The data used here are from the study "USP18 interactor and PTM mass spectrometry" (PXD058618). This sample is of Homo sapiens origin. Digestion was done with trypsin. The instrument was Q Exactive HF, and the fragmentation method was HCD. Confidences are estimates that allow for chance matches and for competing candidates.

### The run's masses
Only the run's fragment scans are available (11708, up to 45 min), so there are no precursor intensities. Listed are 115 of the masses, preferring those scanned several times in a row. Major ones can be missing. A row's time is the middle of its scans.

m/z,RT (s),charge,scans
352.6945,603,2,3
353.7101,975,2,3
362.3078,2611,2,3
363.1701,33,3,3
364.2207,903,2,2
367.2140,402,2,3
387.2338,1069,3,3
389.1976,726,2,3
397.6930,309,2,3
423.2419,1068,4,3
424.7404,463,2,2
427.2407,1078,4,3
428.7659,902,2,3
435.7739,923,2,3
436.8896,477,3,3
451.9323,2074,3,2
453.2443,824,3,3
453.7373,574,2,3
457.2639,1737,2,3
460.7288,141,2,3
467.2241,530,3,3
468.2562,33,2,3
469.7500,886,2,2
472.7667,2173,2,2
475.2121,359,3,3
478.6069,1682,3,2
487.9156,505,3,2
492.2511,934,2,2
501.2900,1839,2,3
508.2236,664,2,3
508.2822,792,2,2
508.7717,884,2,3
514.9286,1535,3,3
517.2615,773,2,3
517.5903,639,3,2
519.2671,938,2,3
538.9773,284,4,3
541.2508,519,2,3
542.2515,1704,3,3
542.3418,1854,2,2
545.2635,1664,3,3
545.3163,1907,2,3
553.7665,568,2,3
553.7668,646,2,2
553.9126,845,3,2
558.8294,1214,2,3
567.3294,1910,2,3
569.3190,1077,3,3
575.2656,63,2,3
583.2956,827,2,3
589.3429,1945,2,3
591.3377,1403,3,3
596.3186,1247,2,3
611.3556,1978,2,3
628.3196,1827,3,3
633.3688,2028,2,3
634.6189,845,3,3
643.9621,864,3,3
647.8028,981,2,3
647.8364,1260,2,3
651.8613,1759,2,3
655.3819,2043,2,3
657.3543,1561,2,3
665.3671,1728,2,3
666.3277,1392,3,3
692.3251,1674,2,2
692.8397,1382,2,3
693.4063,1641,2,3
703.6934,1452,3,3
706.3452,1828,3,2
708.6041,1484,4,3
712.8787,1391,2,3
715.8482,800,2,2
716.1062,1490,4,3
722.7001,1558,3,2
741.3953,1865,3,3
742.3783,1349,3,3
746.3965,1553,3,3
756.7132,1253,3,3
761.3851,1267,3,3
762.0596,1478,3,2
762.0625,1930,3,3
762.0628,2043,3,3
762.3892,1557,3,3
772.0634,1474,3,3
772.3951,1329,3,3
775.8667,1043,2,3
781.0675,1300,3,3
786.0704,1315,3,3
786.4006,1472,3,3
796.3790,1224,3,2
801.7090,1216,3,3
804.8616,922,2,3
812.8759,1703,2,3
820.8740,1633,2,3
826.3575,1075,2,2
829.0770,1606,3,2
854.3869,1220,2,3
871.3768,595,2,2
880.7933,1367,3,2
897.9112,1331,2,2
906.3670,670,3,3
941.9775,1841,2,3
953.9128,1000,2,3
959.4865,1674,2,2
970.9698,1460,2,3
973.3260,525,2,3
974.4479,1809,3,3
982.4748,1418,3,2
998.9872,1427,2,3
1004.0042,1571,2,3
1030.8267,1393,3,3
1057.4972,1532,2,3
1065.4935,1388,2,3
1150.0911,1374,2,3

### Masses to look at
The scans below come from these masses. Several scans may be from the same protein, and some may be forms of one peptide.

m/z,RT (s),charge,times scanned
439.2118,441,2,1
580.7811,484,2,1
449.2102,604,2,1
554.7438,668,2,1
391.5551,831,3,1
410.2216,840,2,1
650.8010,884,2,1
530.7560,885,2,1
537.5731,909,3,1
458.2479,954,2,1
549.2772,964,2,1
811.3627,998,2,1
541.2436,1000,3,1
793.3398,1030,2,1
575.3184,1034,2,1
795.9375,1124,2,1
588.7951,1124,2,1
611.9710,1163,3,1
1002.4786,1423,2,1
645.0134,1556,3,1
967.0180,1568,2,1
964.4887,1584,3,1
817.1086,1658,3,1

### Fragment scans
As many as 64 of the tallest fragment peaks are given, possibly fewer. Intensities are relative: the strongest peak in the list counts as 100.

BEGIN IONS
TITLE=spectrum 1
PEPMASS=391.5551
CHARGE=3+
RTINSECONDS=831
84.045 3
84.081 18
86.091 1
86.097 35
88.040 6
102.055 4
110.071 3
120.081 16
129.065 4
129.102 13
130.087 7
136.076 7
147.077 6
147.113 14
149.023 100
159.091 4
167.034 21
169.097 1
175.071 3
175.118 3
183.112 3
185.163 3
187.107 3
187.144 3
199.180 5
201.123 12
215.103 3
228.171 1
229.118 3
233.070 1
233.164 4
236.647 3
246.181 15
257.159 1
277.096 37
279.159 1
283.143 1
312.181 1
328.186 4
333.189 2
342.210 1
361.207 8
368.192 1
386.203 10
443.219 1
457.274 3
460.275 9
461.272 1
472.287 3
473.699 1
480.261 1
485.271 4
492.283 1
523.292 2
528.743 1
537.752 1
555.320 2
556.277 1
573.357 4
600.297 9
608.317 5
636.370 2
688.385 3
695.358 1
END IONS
Suggested sequence: KGAEVDLVDVK (prob. 99%)
Source protein: Ankyrin repeat and SOCS box protein 1 (ASB1, Q9Y576)
Peak assignments: imm. L/I = 86.097, imm. K-17 = 84.081, y2 = 246.181, y1 = 147.113, y1-18 = 129.102, b4 = 386.203, y4 = 460.275, b6 = 600.297, y3 = 361.207, y1-17 = 130.087, imm. D = 88.040, b5 = 485.271, imm. E = 102.055, y5 = 573.357, int. VDL = 328.186, y6 = 688.385, imm. E-18 = 84.045, a5 = 457.274, b4-18 = 368.192, b3 = 257.159, b2-17 = 169.097, y2-18 = 228.171

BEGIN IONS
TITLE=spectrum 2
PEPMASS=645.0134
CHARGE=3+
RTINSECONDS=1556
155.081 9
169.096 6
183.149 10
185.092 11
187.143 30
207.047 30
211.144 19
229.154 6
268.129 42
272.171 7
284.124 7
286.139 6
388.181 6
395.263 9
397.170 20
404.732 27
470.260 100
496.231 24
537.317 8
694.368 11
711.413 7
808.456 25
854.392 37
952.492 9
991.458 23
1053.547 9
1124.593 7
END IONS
Suggested sequence: [Acetyl]-AATEPILAATGSPAAVPPEK (prob. 90%)
Source protein: SCAN domain-containing protein 1 (SCAND1, P57086)
Peak assignments: y4 = 470.260, b3-18 = 268.129, y8^2+ = 404.732, y8 = 808.456, b4-18 = 397.170, int. PI = 211.144, b2 = 185.092, y7-17 = 694.368, int. PI-28 = 183.149, y11 = 1053.547, int. PILA = 395.263, y12 = 1124.593, b3 = 286.139, int. PA = 169.096

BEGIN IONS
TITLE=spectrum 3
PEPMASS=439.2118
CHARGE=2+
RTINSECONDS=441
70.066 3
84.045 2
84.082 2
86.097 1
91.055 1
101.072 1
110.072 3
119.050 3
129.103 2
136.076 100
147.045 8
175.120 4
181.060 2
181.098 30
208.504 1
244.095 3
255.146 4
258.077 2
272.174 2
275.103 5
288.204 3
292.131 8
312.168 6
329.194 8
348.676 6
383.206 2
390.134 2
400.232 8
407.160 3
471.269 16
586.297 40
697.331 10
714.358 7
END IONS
Suggested sequence: YQDAAGPR (prob. 99%)
Source protein: SCAN domain-containing protein 1 (SCAND1, P57086)
Peak assignments: imm. Y = 136.076, y6 = 586.297, y5 = 471.269, y7-17 = 697.331, y3 = 329.194, y4 = 400.232, b2 = 292.131, y7 = 714.358, y3-17 = 312.168, y7-18^2+ = 348.676, b2-17 = 275.103, y2-17 = 255.146, y1 = 175.120, b3 = 407.160, imm. P = 70.066, int. QD = 244.095, y2 = 272.174, imm. Q-17 = 84.045, y4-17 = 383.206, b3-17 = 390.134, imm. Q = 101.072

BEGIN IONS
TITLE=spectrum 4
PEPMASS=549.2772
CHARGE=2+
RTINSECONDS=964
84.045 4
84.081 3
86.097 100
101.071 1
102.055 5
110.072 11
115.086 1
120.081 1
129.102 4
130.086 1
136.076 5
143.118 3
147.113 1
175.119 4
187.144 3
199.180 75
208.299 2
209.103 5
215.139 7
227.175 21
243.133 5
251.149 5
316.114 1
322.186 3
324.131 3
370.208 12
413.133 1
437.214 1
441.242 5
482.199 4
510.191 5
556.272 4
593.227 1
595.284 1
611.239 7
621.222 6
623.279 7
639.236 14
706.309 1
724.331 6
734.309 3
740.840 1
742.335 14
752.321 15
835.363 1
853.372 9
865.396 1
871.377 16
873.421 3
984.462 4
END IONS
Suggested sequence: LLEGEDAHLT (prob. 99%)
Source protein: Keratin, type I cytoskeletal 17 (KRT17, Q04695) (or a close relative), a common contaminant
Peak assignments: imm. L/I = 86.097, a2 = 199.180, b2 = 227.175, y8 = 871.377, y7 = 742.335, y3 = 370.208, imm. H = 110.072, y8-18 = 853.372, y2-18 = 215.139, y7-18 = 724.331, int. HL = 251.149, y1-18 = 102.055, int. AH = 209.103, int. LE = 243.133, y4 = 441.242, y9 = 984.462, y5 = 556.272, imm. E-18 = 84.045, int. DAH = 324.131, int. AHL = 322.186, b8 = 865.396, int. DAHL = 437.214, int. EGE = 316.114

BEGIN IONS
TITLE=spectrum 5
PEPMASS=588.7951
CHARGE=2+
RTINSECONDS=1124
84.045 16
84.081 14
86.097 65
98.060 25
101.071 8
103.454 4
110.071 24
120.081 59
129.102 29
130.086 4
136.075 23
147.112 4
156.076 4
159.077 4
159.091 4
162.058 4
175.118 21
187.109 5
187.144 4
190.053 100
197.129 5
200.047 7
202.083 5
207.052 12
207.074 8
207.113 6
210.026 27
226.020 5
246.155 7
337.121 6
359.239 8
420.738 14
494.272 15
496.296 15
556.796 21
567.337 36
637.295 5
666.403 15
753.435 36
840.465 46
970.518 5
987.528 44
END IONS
Suggested sequence: [Acetyl]-M[Oxidation]FSSVAHLAR (prob. 99%)
Source protein: Solute carrier family 25 member 3 (SLC25A3, Q00325)
Peak assignments: b1 = 190.053, imm. L/I = 86.097, imm. F = 120.081, y8 = 840.465, y9 = 987.528, y7 = 753.435, y5 = 567.337, imm. H = 110.071, y1 = 175.118, precursor-64^2+ = 556.796, y9^2+ = 494.272, y6 = 666.403, y4 = 496.296, y8^2+ = 420.738, y3 = 359.239, y2 = 246.155, b2 = 337.121, y9-17 = 970.518, int. SV = 187.109, a1 = 162.058

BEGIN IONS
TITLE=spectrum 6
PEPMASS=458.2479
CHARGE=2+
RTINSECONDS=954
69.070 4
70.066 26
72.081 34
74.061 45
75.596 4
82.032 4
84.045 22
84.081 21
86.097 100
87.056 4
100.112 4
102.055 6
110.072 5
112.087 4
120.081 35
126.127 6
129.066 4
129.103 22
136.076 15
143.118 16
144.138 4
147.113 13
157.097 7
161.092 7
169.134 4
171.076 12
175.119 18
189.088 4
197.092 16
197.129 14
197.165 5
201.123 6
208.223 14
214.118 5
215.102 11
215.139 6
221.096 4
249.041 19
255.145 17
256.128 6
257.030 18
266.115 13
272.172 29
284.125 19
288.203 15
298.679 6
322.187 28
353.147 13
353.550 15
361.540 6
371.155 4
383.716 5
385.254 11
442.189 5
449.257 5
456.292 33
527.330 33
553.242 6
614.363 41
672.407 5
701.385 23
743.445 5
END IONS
Suggested sequence: [Acetyl]-ATSSAALPR (prob. 99%)
Source protein: Small ribosomal subunit protein uS2m (MRPS2, Q9Y399)
Peak assignments: imm. L/I = 86.097, imm. T = 74.061, y6 = 614.363, y5 = 527.330, y4 = 456.292, y2 = 272.172, imm. P = 70.066, y7 = 701.385, b3-18 = 284.125, y1 = 175.119, y2-17 = 255.145, b2-18 = 197.092, int. TS-18 = 171.076, y3 = 385.254, b2 = 215.102, int. TS-28 = 161.092, y6-18^2+ = 298.679, b5-18 = 442.189, imm. R-17 = 112.087, int. TS = 189.088, b4-18 = 371.155

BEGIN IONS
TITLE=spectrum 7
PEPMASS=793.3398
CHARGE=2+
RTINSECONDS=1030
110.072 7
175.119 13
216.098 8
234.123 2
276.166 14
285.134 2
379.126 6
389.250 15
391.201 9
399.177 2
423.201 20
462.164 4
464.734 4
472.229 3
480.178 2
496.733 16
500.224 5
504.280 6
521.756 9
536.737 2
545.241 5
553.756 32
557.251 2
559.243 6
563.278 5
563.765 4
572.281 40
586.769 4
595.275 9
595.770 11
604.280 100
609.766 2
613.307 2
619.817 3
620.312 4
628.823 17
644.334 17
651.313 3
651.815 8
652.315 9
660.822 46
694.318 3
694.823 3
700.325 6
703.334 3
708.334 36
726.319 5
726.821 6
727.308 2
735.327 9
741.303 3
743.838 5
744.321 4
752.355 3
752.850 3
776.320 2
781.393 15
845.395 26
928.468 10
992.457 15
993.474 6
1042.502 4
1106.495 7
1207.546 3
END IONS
Suggested sequence: NC[Trioxidation]LTNFHGM[Oxidation]DLTR (prob. 90%)
Source protein: Small ribosomal subunit protein eS1 (RPS3A, P61247)
Peak assignments: y10^2+ = 604.280, y11^2+ = 660.822, y10-64^2+ = 572.281, y6 = 708.334, y9^2+ = 553.756, y7 = 845.395, y7^2+ = 423.201, y6-64 = 644.334, y11-64^2+ = 628.823, y8^2+ = 496.733, y7-64 = 781.393, y8 = 992.457, y3 = 389.250, y2 = 276.166, y1 = 175.119, y10-17^2+ = 595.770, y8-64 = 928.468, y9-64^2+ = 521.756, y7-64^2+ = 391.201, y11-17^2+ = 652.315, y10-18^2+ = 595.275, y11-18^2+ = 651.815, int. TN = 216.098, imm. H = 110.072, y9 = 1106.495, y4 = 504.280, b3 = 379.126, int. TNFH = 500.224, y9-17^2+ = 545.241, y8-64^2+ = 464.734, b4-18 = 462.164, y9-64 = 1042.502, y10 = 1207.546, y5 = 651.313, int. FH = 285.134, b4 = 480.178, y12-18^2+ = 727.308, int. NFH = 399.177

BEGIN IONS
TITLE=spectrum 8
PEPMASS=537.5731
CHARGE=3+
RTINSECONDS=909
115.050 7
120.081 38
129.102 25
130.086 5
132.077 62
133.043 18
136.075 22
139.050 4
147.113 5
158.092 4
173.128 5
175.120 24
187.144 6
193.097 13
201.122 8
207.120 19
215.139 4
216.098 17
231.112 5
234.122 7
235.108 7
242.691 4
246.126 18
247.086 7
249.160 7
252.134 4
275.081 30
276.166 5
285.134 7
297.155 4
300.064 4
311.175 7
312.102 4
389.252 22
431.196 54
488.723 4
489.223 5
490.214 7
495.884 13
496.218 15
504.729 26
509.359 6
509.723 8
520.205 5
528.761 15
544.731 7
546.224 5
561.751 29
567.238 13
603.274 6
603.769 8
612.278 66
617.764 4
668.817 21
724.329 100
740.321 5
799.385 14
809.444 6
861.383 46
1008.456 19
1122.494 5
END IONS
Against scan 7, the neutral mass is about 25.03 Da heavier. The peaks in common include that scan's y1, y2 and y3.
Suggested sequence: NC[Carbamidomethyl]LTNFHGM[Dioxidation]DLTR (prob. 85%)
Source protein: Small ribosomal subunit protein eS1 (RPS3A, P61247)
Peak assignments: y6 = 724.329, y10^2+ = 612.278, y7^2+ = 431.196, y7 = 861.383, imm. F = 120.081, b2 = 275.081, y9^2+ = 561.751, y8^2+ = 504.729, y1 = 175.120, y3 = 389.252, y11^2+ = 668.817, y8 = 1008.456, imm. C(cam) = 133.043, int. TN = 216.098, y8-17^2+ = 496.218, y10-17^2+ = 603.769, int. FH = 285.134, a2 = 247.086, y10-18^2+ = 603.274, int. LT-28 = 187.144, y9 = 1122.494, y2 = 276.166, y12-17^2+ = 740.321, int. LT = 215.139, y1-17 = 158.092

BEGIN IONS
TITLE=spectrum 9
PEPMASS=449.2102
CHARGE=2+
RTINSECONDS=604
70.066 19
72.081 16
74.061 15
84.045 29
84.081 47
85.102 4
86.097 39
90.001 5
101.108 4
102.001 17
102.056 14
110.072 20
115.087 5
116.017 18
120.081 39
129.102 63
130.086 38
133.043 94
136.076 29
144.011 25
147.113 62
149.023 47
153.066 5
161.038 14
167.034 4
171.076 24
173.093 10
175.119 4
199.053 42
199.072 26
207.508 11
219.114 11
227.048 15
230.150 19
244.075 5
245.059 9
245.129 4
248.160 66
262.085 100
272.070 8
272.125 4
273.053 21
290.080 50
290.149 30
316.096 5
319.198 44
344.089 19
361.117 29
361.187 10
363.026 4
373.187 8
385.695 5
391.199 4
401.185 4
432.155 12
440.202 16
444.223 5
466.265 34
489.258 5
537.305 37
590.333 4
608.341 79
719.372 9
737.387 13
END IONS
Suggested sequence: C[Carbamidomethyl]EAAFATK (prob. 99%)
Source protein: Myc-associated zinc finger protein (MAZ, P56270)
Peak assignments: a2 = 262.085, a1 = 133.043, y6 = 608.341, y2 = 248.160, y1-18 = 129.102, y1 = 147.113, b2 = 290.080, imm. K-17 = 84.081, y3 = 319.198, imm. F = 120.081, y1-17 = 130.086, y5 = 537.305, y4 = 466.265, int. AAF = 290.149, b3 = 361.117, imm. E-18 = 84.045, y2-18 = 230.150, precursor-18^2+ = 440.202, imm. T = 74.061, imm. E = 102.056, y7 = 737.387, b4 = 432.155, int. AF = 219.114, int. AAFA = 361.187, int. AT = 173.093, y7-18 = 719.372, b2-18 = 272.070, imm. K = 101.108, int. AFAT = 391.199, y6-18 = 590.333, int. EAA = 272.125

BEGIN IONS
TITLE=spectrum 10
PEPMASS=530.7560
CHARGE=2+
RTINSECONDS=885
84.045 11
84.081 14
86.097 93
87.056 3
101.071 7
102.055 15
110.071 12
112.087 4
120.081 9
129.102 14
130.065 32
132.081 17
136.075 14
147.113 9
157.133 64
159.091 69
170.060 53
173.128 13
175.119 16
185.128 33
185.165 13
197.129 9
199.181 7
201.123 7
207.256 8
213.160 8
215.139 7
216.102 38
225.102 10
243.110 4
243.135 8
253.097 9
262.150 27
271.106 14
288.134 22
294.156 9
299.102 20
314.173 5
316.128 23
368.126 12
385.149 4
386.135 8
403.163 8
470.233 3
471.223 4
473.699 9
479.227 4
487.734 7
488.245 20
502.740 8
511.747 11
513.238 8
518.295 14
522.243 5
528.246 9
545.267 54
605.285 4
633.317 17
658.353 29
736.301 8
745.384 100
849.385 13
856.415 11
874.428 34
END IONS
Suggested sequence: WESLGPESR (prob. 99%)
Source protein: Ankyrin repeat and SOCS box protein 1 (ASB1, Q9Y576)
Peak assignments: y7 = 745.384, imm. L/I = 86.097, imm. W = 159.091, y5 = 545.267, y8 = 874.428, y6 = 658.353, y2 = 262.150, b2 = 316.128, a2 = 288.134, y4 = 488.245, y1 = 175.119, imm. E = 102.055, int. SL-28 = 173.128, y8-18 = 856.415, imm. E-18 = 84.045, y5-17 = 528.246, b3 = 403.163, int. SL = 201.123, precursor-17^2+ = 522.243, b3-18 = 385.149, imm. R-17 = 112.087, y4-17 = 471.223, y4-18 = 470.233

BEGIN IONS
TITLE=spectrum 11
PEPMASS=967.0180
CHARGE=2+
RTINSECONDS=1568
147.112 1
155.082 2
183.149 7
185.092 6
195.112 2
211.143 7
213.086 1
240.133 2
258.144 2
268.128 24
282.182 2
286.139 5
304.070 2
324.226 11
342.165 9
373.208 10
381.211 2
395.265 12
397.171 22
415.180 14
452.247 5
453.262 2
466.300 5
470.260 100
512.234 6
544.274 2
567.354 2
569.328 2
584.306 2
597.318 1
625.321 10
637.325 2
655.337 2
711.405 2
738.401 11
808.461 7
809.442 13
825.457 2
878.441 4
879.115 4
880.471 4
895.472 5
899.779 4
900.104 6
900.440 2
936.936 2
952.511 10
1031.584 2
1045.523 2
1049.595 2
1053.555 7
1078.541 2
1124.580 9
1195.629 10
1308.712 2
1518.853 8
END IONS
The same neutral mass as scan 2, in a different charge state and at about the same time. The peaks in common include that scan's b2, b3, y4, y8, y11 and y12.
Suggested sequence: [Acetyl]-AATEPILAATGSPAAVPPEK (prob. 99%)
Source protein: SCAN domain-containing protein 1 (SCAND1, P57086)
Peak assignments: y4 = 470.260, b3-18 = 268.128, b4-18 = 397.171, b4 = 415.180, b8 = 809.442, int. PILA = 395.265, b7 = 738.401, int. PIL = 324.226, y10 = 952.511, y13 = 1195.629, b6 = 625.321, y3 = 373.208, y12 = 1124.580, y16 = 1518.853, y8 = 808.461, y11 = 1053.555, int. PI-28 = 183.149, int. PI = 211.143, b5 = 512.234, b2 = 185.092, int. PILAA = 466.300, b3 = 286.139, y4-18 = 452.247, y9 = 895.472, b9 = 880.471, y7 = 711.405, y5 = 569.328, int. PAA = 240.133, y14 = 1308.712, a3 = 258.144, int. PP = 195.112, y1 = 147.112

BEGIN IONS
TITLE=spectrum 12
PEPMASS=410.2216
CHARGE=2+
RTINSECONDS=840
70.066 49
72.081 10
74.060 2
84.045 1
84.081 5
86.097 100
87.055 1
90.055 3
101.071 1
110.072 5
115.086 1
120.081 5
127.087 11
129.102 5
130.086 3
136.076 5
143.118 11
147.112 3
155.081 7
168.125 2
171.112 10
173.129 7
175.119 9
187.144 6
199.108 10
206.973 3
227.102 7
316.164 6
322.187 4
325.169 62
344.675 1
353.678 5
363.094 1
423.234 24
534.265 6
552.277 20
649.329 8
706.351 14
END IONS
Suggested sequence: LGPETFR (prob. 99%)
Source protein: SCAN domain-containing protein 1 (SCAND1, P57086)
Peak assignments: imm. L/I = 86.097, y5^2+ = 325.169, imm. P = 70.066, y3 = 423.234, y4 = 552.277, y6 = 706.351, int. GP-28 = 127.087, a2 = 143.118, b2 = 171.112, int. PE-28 = 199.108, y1 = 175.119, y5 = 649.329, int. GP = 155.081, int. PE = 227.102, y5-18^2+ = 316.164, y4-18 = 534.265, imm. F = 120.081, y6^2+ = 353.678, y2 = 322.187, imm. T = 74.060, imm. E-18 = 84.045, y6-18^2+ = 344.675

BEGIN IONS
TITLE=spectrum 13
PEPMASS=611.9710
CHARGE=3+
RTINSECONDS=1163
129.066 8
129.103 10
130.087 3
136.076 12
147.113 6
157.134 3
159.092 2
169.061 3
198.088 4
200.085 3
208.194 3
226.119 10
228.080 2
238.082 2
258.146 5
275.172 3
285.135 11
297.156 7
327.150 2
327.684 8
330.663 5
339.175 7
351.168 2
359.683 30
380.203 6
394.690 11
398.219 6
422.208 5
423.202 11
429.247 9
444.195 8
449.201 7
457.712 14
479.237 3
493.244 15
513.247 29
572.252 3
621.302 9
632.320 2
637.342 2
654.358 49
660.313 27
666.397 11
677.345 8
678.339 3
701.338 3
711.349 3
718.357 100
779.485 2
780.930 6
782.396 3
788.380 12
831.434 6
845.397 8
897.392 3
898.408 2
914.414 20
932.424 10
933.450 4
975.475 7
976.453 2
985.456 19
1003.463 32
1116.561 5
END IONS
Suggested sequence: HFLDFQGSAIPQAM[Oxidation]QK (prob. 99%)
Source protein: Prostaglandin reductase 3 (PTGR3, Q8N4Q0)
Peak assignments: y6 = 718.357, y6-64 = 654.358, b9 = 1003.463, y6^2+ = 359.683, b4 = 513.247, b5 = 660.313, b8-18 = 914.414, b9-18 = 985.456, y4 = 493.244, b8-18^2+ = 457.712, b6 = 788.380, b7^2+ = 423.202, b6^2+ = 394.690, b2 = 285.135, y1-18 = 129.103, int. PQ = 226.119, b8 = 932.424, y4-64 = 429.247, y5 = 621.302, b7 = 845.397, y6-64^2+ = 327.684, int. PQAM[Oxidation] = 444.195, int. PQA = 297.156, a9 = 975.475, y1 = 147.113, b3 = 398.219, y7 = 831.434, y2-17 = 258.146, y3 = 422.208, b5^2+ = 330.663, b10 = 1116.561, y6-17 = 701.338, y1-17 = 130.087, int. PQAM[Oxidation]Q = 572.252, y2 = 275.172, a5 = 632.320, y6-17^2+ = 351.168

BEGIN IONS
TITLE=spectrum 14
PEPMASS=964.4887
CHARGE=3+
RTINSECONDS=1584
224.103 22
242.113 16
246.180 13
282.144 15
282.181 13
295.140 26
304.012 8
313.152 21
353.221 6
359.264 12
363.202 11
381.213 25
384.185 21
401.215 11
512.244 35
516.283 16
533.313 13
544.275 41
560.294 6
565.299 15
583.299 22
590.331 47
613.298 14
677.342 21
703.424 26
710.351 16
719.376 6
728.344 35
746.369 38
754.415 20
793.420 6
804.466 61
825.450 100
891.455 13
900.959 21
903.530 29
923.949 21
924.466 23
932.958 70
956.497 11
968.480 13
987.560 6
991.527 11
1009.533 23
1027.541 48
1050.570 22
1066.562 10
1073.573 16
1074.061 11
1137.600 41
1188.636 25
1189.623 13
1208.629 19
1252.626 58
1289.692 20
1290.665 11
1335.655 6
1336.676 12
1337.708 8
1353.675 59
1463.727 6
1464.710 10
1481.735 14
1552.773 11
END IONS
Suggested sequence: IAPAC[Carbamidomethyl]AIMISTYEFGKAFFQKQNVR isolated at M+1 (prob. 65%)
Source protein: Mitochondrial glutathione transporter SLC25A40 (SLC25A40, Q8TBP6), if the peptide is right
Peak assignments: y23^2+ = 1353.675, y9 = 1137.600, y4 = 516.283, b3 = 282.181, y20^2+ = 1189.623, y8 = 1066.562, b4 = 353.221

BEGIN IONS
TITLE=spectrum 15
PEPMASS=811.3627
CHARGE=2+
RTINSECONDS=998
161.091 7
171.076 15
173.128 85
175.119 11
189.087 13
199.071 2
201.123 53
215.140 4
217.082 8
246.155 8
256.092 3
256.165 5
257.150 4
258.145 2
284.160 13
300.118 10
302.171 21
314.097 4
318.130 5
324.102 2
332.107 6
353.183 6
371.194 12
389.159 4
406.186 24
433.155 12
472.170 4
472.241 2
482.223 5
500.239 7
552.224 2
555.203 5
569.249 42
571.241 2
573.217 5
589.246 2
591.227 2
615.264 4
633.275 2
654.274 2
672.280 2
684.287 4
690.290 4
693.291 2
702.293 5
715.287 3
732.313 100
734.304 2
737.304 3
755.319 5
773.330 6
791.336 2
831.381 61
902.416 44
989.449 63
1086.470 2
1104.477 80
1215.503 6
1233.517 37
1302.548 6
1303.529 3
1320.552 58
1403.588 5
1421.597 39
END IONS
Suggested sequence: SLTSEDSAVYYC[Carbamidomethyl]AR (prob. 99%)
Peak assignments: y5 = 732.313, a2 = 173.128, y9 = 1104.477, y8 = 989.449, y6 = 831.381, y11 = 1320.552, b2 = 201.123, y7 = 902.416, y4 = 569.249, y12 = 1421.597, y10 = 1233.517, y3 = 406.186, b3 = 302.171, int. TS-18 = 171.076, b3-18 = 284.160, int. TS = 189.087, b4-18 = 371.194, int. TSED = 433.155, y1 = 175.119, int. TSE-18 = 300.118, int. SE = 217.082, y2 = 246.155, b5-18 = 500.239, int. TS-28 = 161.091, int. SED = 332.107, y10-18 = 1215.503, b8-18 = 773.330, y11-18 = 1302.548, int. TSE = 318.130, y12-18 = 1403.588, b7-18 = 702.293, b6-18 = 615.264, y3-17 = 389.159, int. SED-18 = 314.097, int. LT = 215.140, y11-17 = 1303.529, y5-17 = 715.287, b6 = 633.275, int. SAV = 258.145, b8 = 791.336, y4-17 = 552.224, int. YC[Carbamidomethyl] = 324.102, int. SE-18 = 199.071, y9-18 = 1086.470

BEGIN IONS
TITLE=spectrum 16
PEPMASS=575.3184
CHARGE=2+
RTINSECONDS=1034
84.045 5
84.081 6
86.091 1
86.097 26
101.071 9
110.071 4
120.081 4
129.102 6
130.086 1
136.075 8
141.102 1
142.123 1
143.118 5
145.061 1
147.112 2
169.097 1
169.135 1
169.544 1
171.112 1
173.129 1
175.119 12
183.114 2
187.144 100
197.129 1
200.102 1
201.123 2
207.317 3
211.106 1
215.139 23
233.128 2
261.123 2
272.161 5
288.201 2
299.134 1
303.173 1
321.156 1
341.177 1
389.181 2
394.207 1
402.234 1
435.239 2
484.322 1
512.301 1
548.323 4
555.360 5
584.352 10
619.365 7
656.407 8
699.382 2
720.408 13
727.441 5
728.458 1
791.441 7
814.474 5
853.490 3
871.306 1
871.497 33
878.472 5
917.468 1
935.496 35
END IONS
Suggested sequence: TLGSATALM[Oxidation]IR (prob. 99%)
Source protein: Small ribosomal subunit protein uS2m (MRPS2, Q9Y399)
Peak assignments: a2 = 187.144, y9 = 935.496, y9-64 = 871.497, imm. L/I = 86.097, b2 = 215.139, y6 = 720.408, y1 = 175.119, y6-64 = 656.407, y7 = 791.441, y5 = 619.365, b3 = 272.161, y8 = 878.472, y7-64 = 727.441, y5-64 = 555.360, int. LG-28 = 143.118, y8-64 = 814.474, y4 = 548.323, y2 = 288.201, y3 = 435.239, int. LG = 171.112, b2-18 = 197.129, int. GS = 145.061, y4-64 = 484.322, b4-18 = 341.177

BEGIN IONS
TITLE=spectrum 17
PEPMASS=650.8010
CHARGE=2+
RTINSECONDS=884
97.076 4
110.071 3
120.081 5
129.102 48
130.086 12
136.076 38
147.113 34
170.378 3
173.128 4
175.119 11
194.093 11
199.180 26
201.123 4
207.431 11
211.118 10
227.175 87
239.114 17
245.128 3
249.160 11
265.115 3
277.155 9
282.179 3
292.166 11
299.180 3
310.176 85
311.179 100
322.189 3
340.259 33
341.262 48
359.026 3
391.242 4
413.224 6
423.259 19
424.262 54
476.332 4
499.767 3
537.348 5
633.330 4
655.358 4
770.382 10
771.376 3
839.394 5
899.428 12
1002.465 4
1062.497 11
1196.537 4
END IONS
Suggested sequence: not identified

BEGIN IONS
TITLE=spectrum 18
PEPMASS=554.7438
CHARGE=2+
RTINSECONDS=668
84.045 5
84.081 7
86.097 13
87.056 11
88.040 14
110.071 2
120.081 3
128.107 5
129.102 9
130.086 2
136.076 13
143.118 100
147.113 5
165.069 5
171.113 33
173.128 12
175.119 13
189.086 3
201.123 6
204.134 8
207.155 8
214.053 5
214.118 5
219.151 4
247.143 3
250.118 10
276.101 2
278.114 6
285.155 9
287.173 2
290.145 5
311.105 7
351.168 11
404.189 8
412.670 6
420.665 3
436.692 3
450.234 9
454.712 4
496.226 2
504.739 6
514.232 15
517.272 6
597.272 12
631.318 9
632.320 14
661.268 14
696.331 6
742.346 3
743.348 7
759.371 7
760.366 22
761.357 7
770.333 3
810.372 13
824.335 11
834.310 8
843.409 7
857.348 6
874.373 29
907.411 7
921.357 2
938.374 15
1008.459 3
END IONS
Suggested sequence: AVNYM[Oxidation]YM[Oxidation]GK (prob. 99%)
Source protein: Prostaglandin reductase 3 (PTGR3, Q8N4Q0)
Peak assignments: a2 = 143.118, b2 = 171.113, y7-64 = 874.373, y4 = 514.232, y7 = 938.374, y5 = 661.268, imm. Y = 136.076, y5-64 = 597.272, y6 = 824.335, y3 = 351.168, imm. N = 87.056, int. NY-28 = 250.118, b3 = 285.155, y1-18 = 129.102, y4-64 = 450.234, y2 = 204.134, imm. K-17 = 84.081, int. YM[Oxidation] = 311.105, y6^2+ = 412.670, int. NY = 278.114, int. VN = 214.118, y1 = 147.113, y1-17 = 130.086, y3-64 = 287.173
Likely also present: VTM[Oxidation]QNLNDR, charge 2, m/z 553.77; its peaks: y1 = 175.119, b2 = 201.123, y2 = 290.145, y3 = 404.189, y4 = 517.272, y5 = 631.318, y6 = 759.371

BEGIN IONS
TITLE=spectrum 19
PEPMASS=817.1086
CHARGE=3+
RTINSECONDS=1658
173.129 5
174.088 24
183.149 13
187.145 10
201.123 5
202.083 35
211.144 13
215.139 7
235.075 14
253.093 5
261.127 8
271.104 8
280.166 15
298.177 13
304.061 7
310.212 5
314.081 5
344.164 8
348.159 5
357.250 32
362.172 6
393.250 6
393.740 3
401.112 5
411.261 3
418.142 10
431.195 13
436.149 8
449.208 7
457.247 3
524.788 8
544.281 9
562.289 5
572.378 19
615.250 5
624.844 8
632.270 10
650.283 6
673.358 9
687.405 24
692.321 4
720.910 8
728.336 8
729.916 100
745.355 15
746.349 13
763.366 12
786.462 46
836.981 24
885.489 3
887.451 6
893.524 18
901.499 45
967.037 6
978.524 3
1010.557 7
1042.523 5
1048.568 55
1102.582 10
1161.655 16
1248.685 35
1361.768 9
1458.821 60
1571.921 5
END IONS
Suggested sequence: unknown

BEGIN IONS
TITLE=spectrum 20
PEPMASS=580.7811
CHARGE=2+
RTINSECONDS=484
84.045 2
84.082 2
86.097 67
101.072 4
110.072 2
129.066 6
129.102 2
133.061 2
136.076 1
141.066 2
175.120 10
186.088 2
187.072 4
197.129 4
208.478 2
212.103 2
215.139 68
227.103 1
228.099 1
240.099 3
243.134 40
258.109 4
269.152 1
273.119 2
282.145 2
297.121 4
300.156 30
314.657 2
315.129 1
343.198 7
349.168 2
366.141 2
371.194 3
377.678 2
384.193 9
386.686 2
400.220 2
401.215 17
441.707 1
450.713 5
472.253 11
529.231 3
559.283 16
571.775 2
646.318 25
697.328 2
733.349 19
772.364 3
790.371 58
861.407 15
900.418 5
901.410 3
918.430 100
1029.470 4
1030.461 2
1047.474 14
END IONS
Suggested sequence: LEGAGSSSAPER (prob. 99%)
Source protein: SCAN domain-containing protein 1 (SCAND1, P57086)
Peak assignments: y10 = 918.430, a2 = 215.139, imm. L/I = 86.097, y8 = 790.371, b2 = 243.134, b3 = 300.156, y6 = 646.318, y7 = 733.349, y3 = 401.215, y5 = 559.283, y9 = 861.407, y11 = 1047.474, y4 = 472.253, y1 = 175.120, a4 = 343.198, int. GA = 129.066, y10-18^2+ = 450.713, y10-18 = 900.418, y11-18 = 1029.470, int. EGA = 258.109, int. GA-28 = 101.072, int. EG = 187.072, int. EGA-18 = 240.099, y10-17 = 901.410, y8-18 = 772.364, b4 = 371.194, imm. E-18 = 84.045, b3-18 = 282.145, int. GAG = 186.088, y8-18^2+ = 386.686, precursor-18^2+ = 571.775, y6-18^2+ = 314.657, int. GAGS = 273.119, int. EGAG = 315.129, int. PE = 227.103

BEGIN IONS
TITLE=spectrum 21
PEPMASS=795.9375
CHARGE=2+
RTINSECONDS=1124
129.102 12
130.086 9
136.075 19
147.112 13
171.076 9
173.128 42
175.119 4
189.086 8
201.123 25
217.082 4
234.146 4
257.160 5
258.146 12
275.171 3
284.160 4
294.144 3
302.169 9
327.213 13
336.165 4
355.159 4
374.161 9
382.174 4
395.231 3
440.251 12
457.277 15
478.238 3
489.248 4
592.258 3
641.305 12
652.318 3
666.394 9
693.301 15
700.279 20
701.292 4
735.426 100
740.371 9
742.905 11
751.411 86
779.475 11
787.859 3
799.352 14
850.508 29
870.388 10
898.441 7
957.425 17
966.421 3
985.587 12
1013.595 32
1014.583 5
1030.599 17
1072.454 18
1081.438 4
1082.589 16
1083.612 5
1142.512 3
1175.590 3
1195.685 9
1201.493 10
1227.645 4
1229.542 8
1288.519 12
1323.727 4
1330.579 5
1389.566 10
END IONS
Suggested sequence: unknown

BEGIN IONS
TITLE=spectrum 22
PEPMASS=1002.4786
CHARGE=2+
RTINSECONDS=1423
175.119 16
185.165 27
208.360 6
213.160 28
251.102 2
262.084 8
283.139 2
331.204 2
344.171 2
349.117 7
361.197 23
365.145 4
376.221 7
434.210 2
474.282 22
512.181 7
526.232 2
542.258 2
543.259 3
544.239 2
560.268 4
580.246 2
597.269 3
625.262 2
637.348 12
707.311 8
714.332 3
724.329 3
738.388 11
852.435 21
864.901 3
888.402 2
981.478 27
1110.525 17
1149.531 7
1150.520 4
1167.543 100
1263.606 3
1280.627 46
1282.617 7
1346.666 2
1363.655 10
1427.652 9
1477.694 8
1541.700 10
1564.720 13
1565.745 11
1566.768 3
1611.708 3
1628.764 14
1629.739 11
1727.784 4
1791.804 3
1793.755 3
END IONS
Suggested sequence: VLYSNM[Oxidation]LGEENTYLWR (prob. 99%)
Source protein: Solute carrier family 25 member 3 (SLC25A3, Q00325)
Peak assignments: y9 = 1167.543, y10 = 1280.627, b2 = 213.160, a2 = 185.165, y7 = 981.478, y2 = 361.197, y3 = 474.282, y6 = 852.435, y8 = 1110.525, y1 = 175.119, y13 = 1628.764, y4 = 637.348, y5 = 738.388, y12 = 1541.700, y11-64 = 1363.655, y11 = 1427.652, int. NM[Oxidation] = 262.084, b6-17 = 707.311, int. SNM[Oxidation] = 349.117, int. YSNM[Oxidation] = 512.181, b3 = 376.221, y9-18 = 1149.531, y9-17 = 1150.520, int. YSN = 365.145, b5-17 = 560.268, b6 = 724.329, y14 = 1791.804, y13-17 = 1611.708, y11^2+ = 714.332, y10-17 = 1263.606, y2-17 = 344.171, int. YS = 251.102

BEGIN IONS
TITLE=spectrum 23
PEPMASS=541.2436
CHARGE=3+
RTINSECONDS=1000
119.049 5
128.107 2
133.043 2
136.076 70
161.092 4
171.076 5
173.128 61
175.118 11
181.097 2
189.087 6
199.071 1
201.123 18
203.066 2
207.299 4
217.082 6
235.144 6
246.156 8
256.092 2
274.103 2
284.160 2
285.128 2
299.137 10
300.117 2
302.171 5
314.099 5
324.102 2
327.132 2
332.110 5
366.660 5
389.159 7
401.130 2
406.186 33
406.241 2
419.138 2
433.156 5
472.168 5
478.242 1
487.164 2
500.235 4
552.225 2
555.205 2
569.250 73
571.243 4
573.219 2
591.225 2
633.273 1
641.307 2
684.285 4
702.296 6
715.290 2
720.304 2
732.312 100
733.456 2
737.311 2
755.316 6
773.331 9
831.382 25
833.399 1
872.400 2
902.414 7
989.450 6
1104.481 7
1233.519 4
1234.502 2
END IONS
The same neutral mass as scan 15, in a different charge state and at about the same time. The peaks in common include scan 15's y3, y4, y5, y6, y7, y8, y9 and y10.
Suggested sequence: SLTSEDSAVYYC[Carbamidomethyl]AR (prob. 99%)
Peak assignments: y5 = 732.312, y4 = 569.250, imm. Y = 136.076, a2 = 173.128, y3 = 406.186, y6 = 831.382, b2 = 201.123, y1 = 175.118, int. YY-28 = 299.137, b8-18 = 773.331, y2 = 246.156, y7 = 902.414, y3-17 = 389.159, y9 = 1104.481, y8 = 989.450, int. SE = 217.082, int. TS = 189.087, b7-18 = 702.296, int. TSED = 433.156, int. SED = 332.110, y5^2+ = 366.660, int. SED-18 = 314.099, b3 = 302.171, int. TS-18 = 171.076, int. TS-28 = 161.092, y10 = 1233.519, b5-18 = 500.235, int. SEDS = 419.138, int. YC[Carbamidomethyl] = 324.102, y4^2+ = 285.128, y5-17 = 715.290, b3-18 = 284.160, int. DSA = 274.103, int. YY = 327.132, b7 = 720.304, imm. C(cam) = 133.043, int. YYC[Carbamidomethyl] = 487.164, b9-18 = 872.400, int. DSA-18 = 256.092, int. DS = 203.066, y4-17 = 552.225, int. SE-18 = 199.071, b6 = 633.273

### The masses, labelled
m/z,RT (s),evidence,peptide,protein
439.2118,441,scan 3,YQDAAGPR,SCAND1
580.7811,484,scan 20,LEGAGSSSAPER,SCAND1
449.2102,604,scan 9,C[Carbamidomethyl]EAAFATK,MAZ
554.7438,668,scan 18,AVNYM[Oxidation]YM[Oxidation]GK,PTGR3
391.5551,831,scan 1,KGAEVDLVDVK,ASB1
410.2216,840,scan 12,LGPETFR,SCAND1
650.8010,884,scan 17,unknown,-
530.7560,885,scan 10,WESLGPESR,ASB1
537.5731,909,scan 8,NC[Carbamidomethyl]LTNFHGM[Dioxidation]DLTR,RPS3A
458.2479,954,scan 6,[Acetyl]-ATSSAALPR,MRPS2
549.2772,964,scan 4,LLEGEDAHLT,"KRT17 (or a close relative), a contaminant"
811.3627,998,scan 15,SLTSEDSAVYYC[Carbamidomethyl]AR,-
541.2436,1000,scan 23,SLTSEDSAVYYC[Carbamidomethyl]AR,-
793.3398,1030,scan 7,NC[Trioxidation]LTNFHGM[Oxidation]DLTR,RPS3A
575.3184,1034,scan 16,TLGSATALM[Oxidation]IR,MRPS2
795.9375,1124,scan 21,unknown,-
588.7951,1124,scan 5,[Acetyl]-M[Oxidation]FSSVAHLAR,SLC25A3
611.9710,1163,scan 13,HFLDFQGSAIPQAM[Oxidation]QK,PTGR3
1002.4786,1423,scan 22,VLYSNM[Oxidation]LGEENTYLWR,SLC25A3
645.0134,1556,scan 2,[Acetyl]-AATEPILAATGSPAAVPPEK,SCAND1
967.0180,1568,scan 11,[Acetyl]-AATEPILAATGSPAAVPPEK,SCAND1
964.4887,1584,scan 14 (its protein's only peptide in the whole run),IAPAC[Carbamidomethyl]AIMISTYEFGKAFFQKQNVR isolated at M+1 (uncertain),"SLC25A40, if the peptide is right (rests on one peptide)"
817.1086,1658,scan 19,unknown,-

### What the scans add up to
- Scans 1 and 10: 2 peptides of Ankyrin repeat and SOCS box protein 1 (ASB1, Q9Y576). These scans cover residues 100-110 and 268-276 of its 335 residues.
- Scans 2, 3, 11, 12 and 20: 4 peptides of SCAN domain-containing protein 1 (SCAND1, P57086). These scans cover residues 2-33, 102-108 and 116-123 of its 179 residues.
- Scans 5 and 22: 2 peptides of Solute carrier family 25 member 3 (SLC25A3, Q00325). These scans cover residues 1-10 and 146-161 of its 362 residues.
- Scans 6 and 16: 2 peptides of Small ribosomal subunit protein uS2m (MRPS2, Q9Y399). These scans cover residues 2-10 and 40-50 of its 296 residues.
- Scans 13 and 18: 2 peptides of Prostaglandin reductase 3 (PTGR3, Q8N4Q0). These scans cover residues 20-35 and 352-360 of its 377 residues.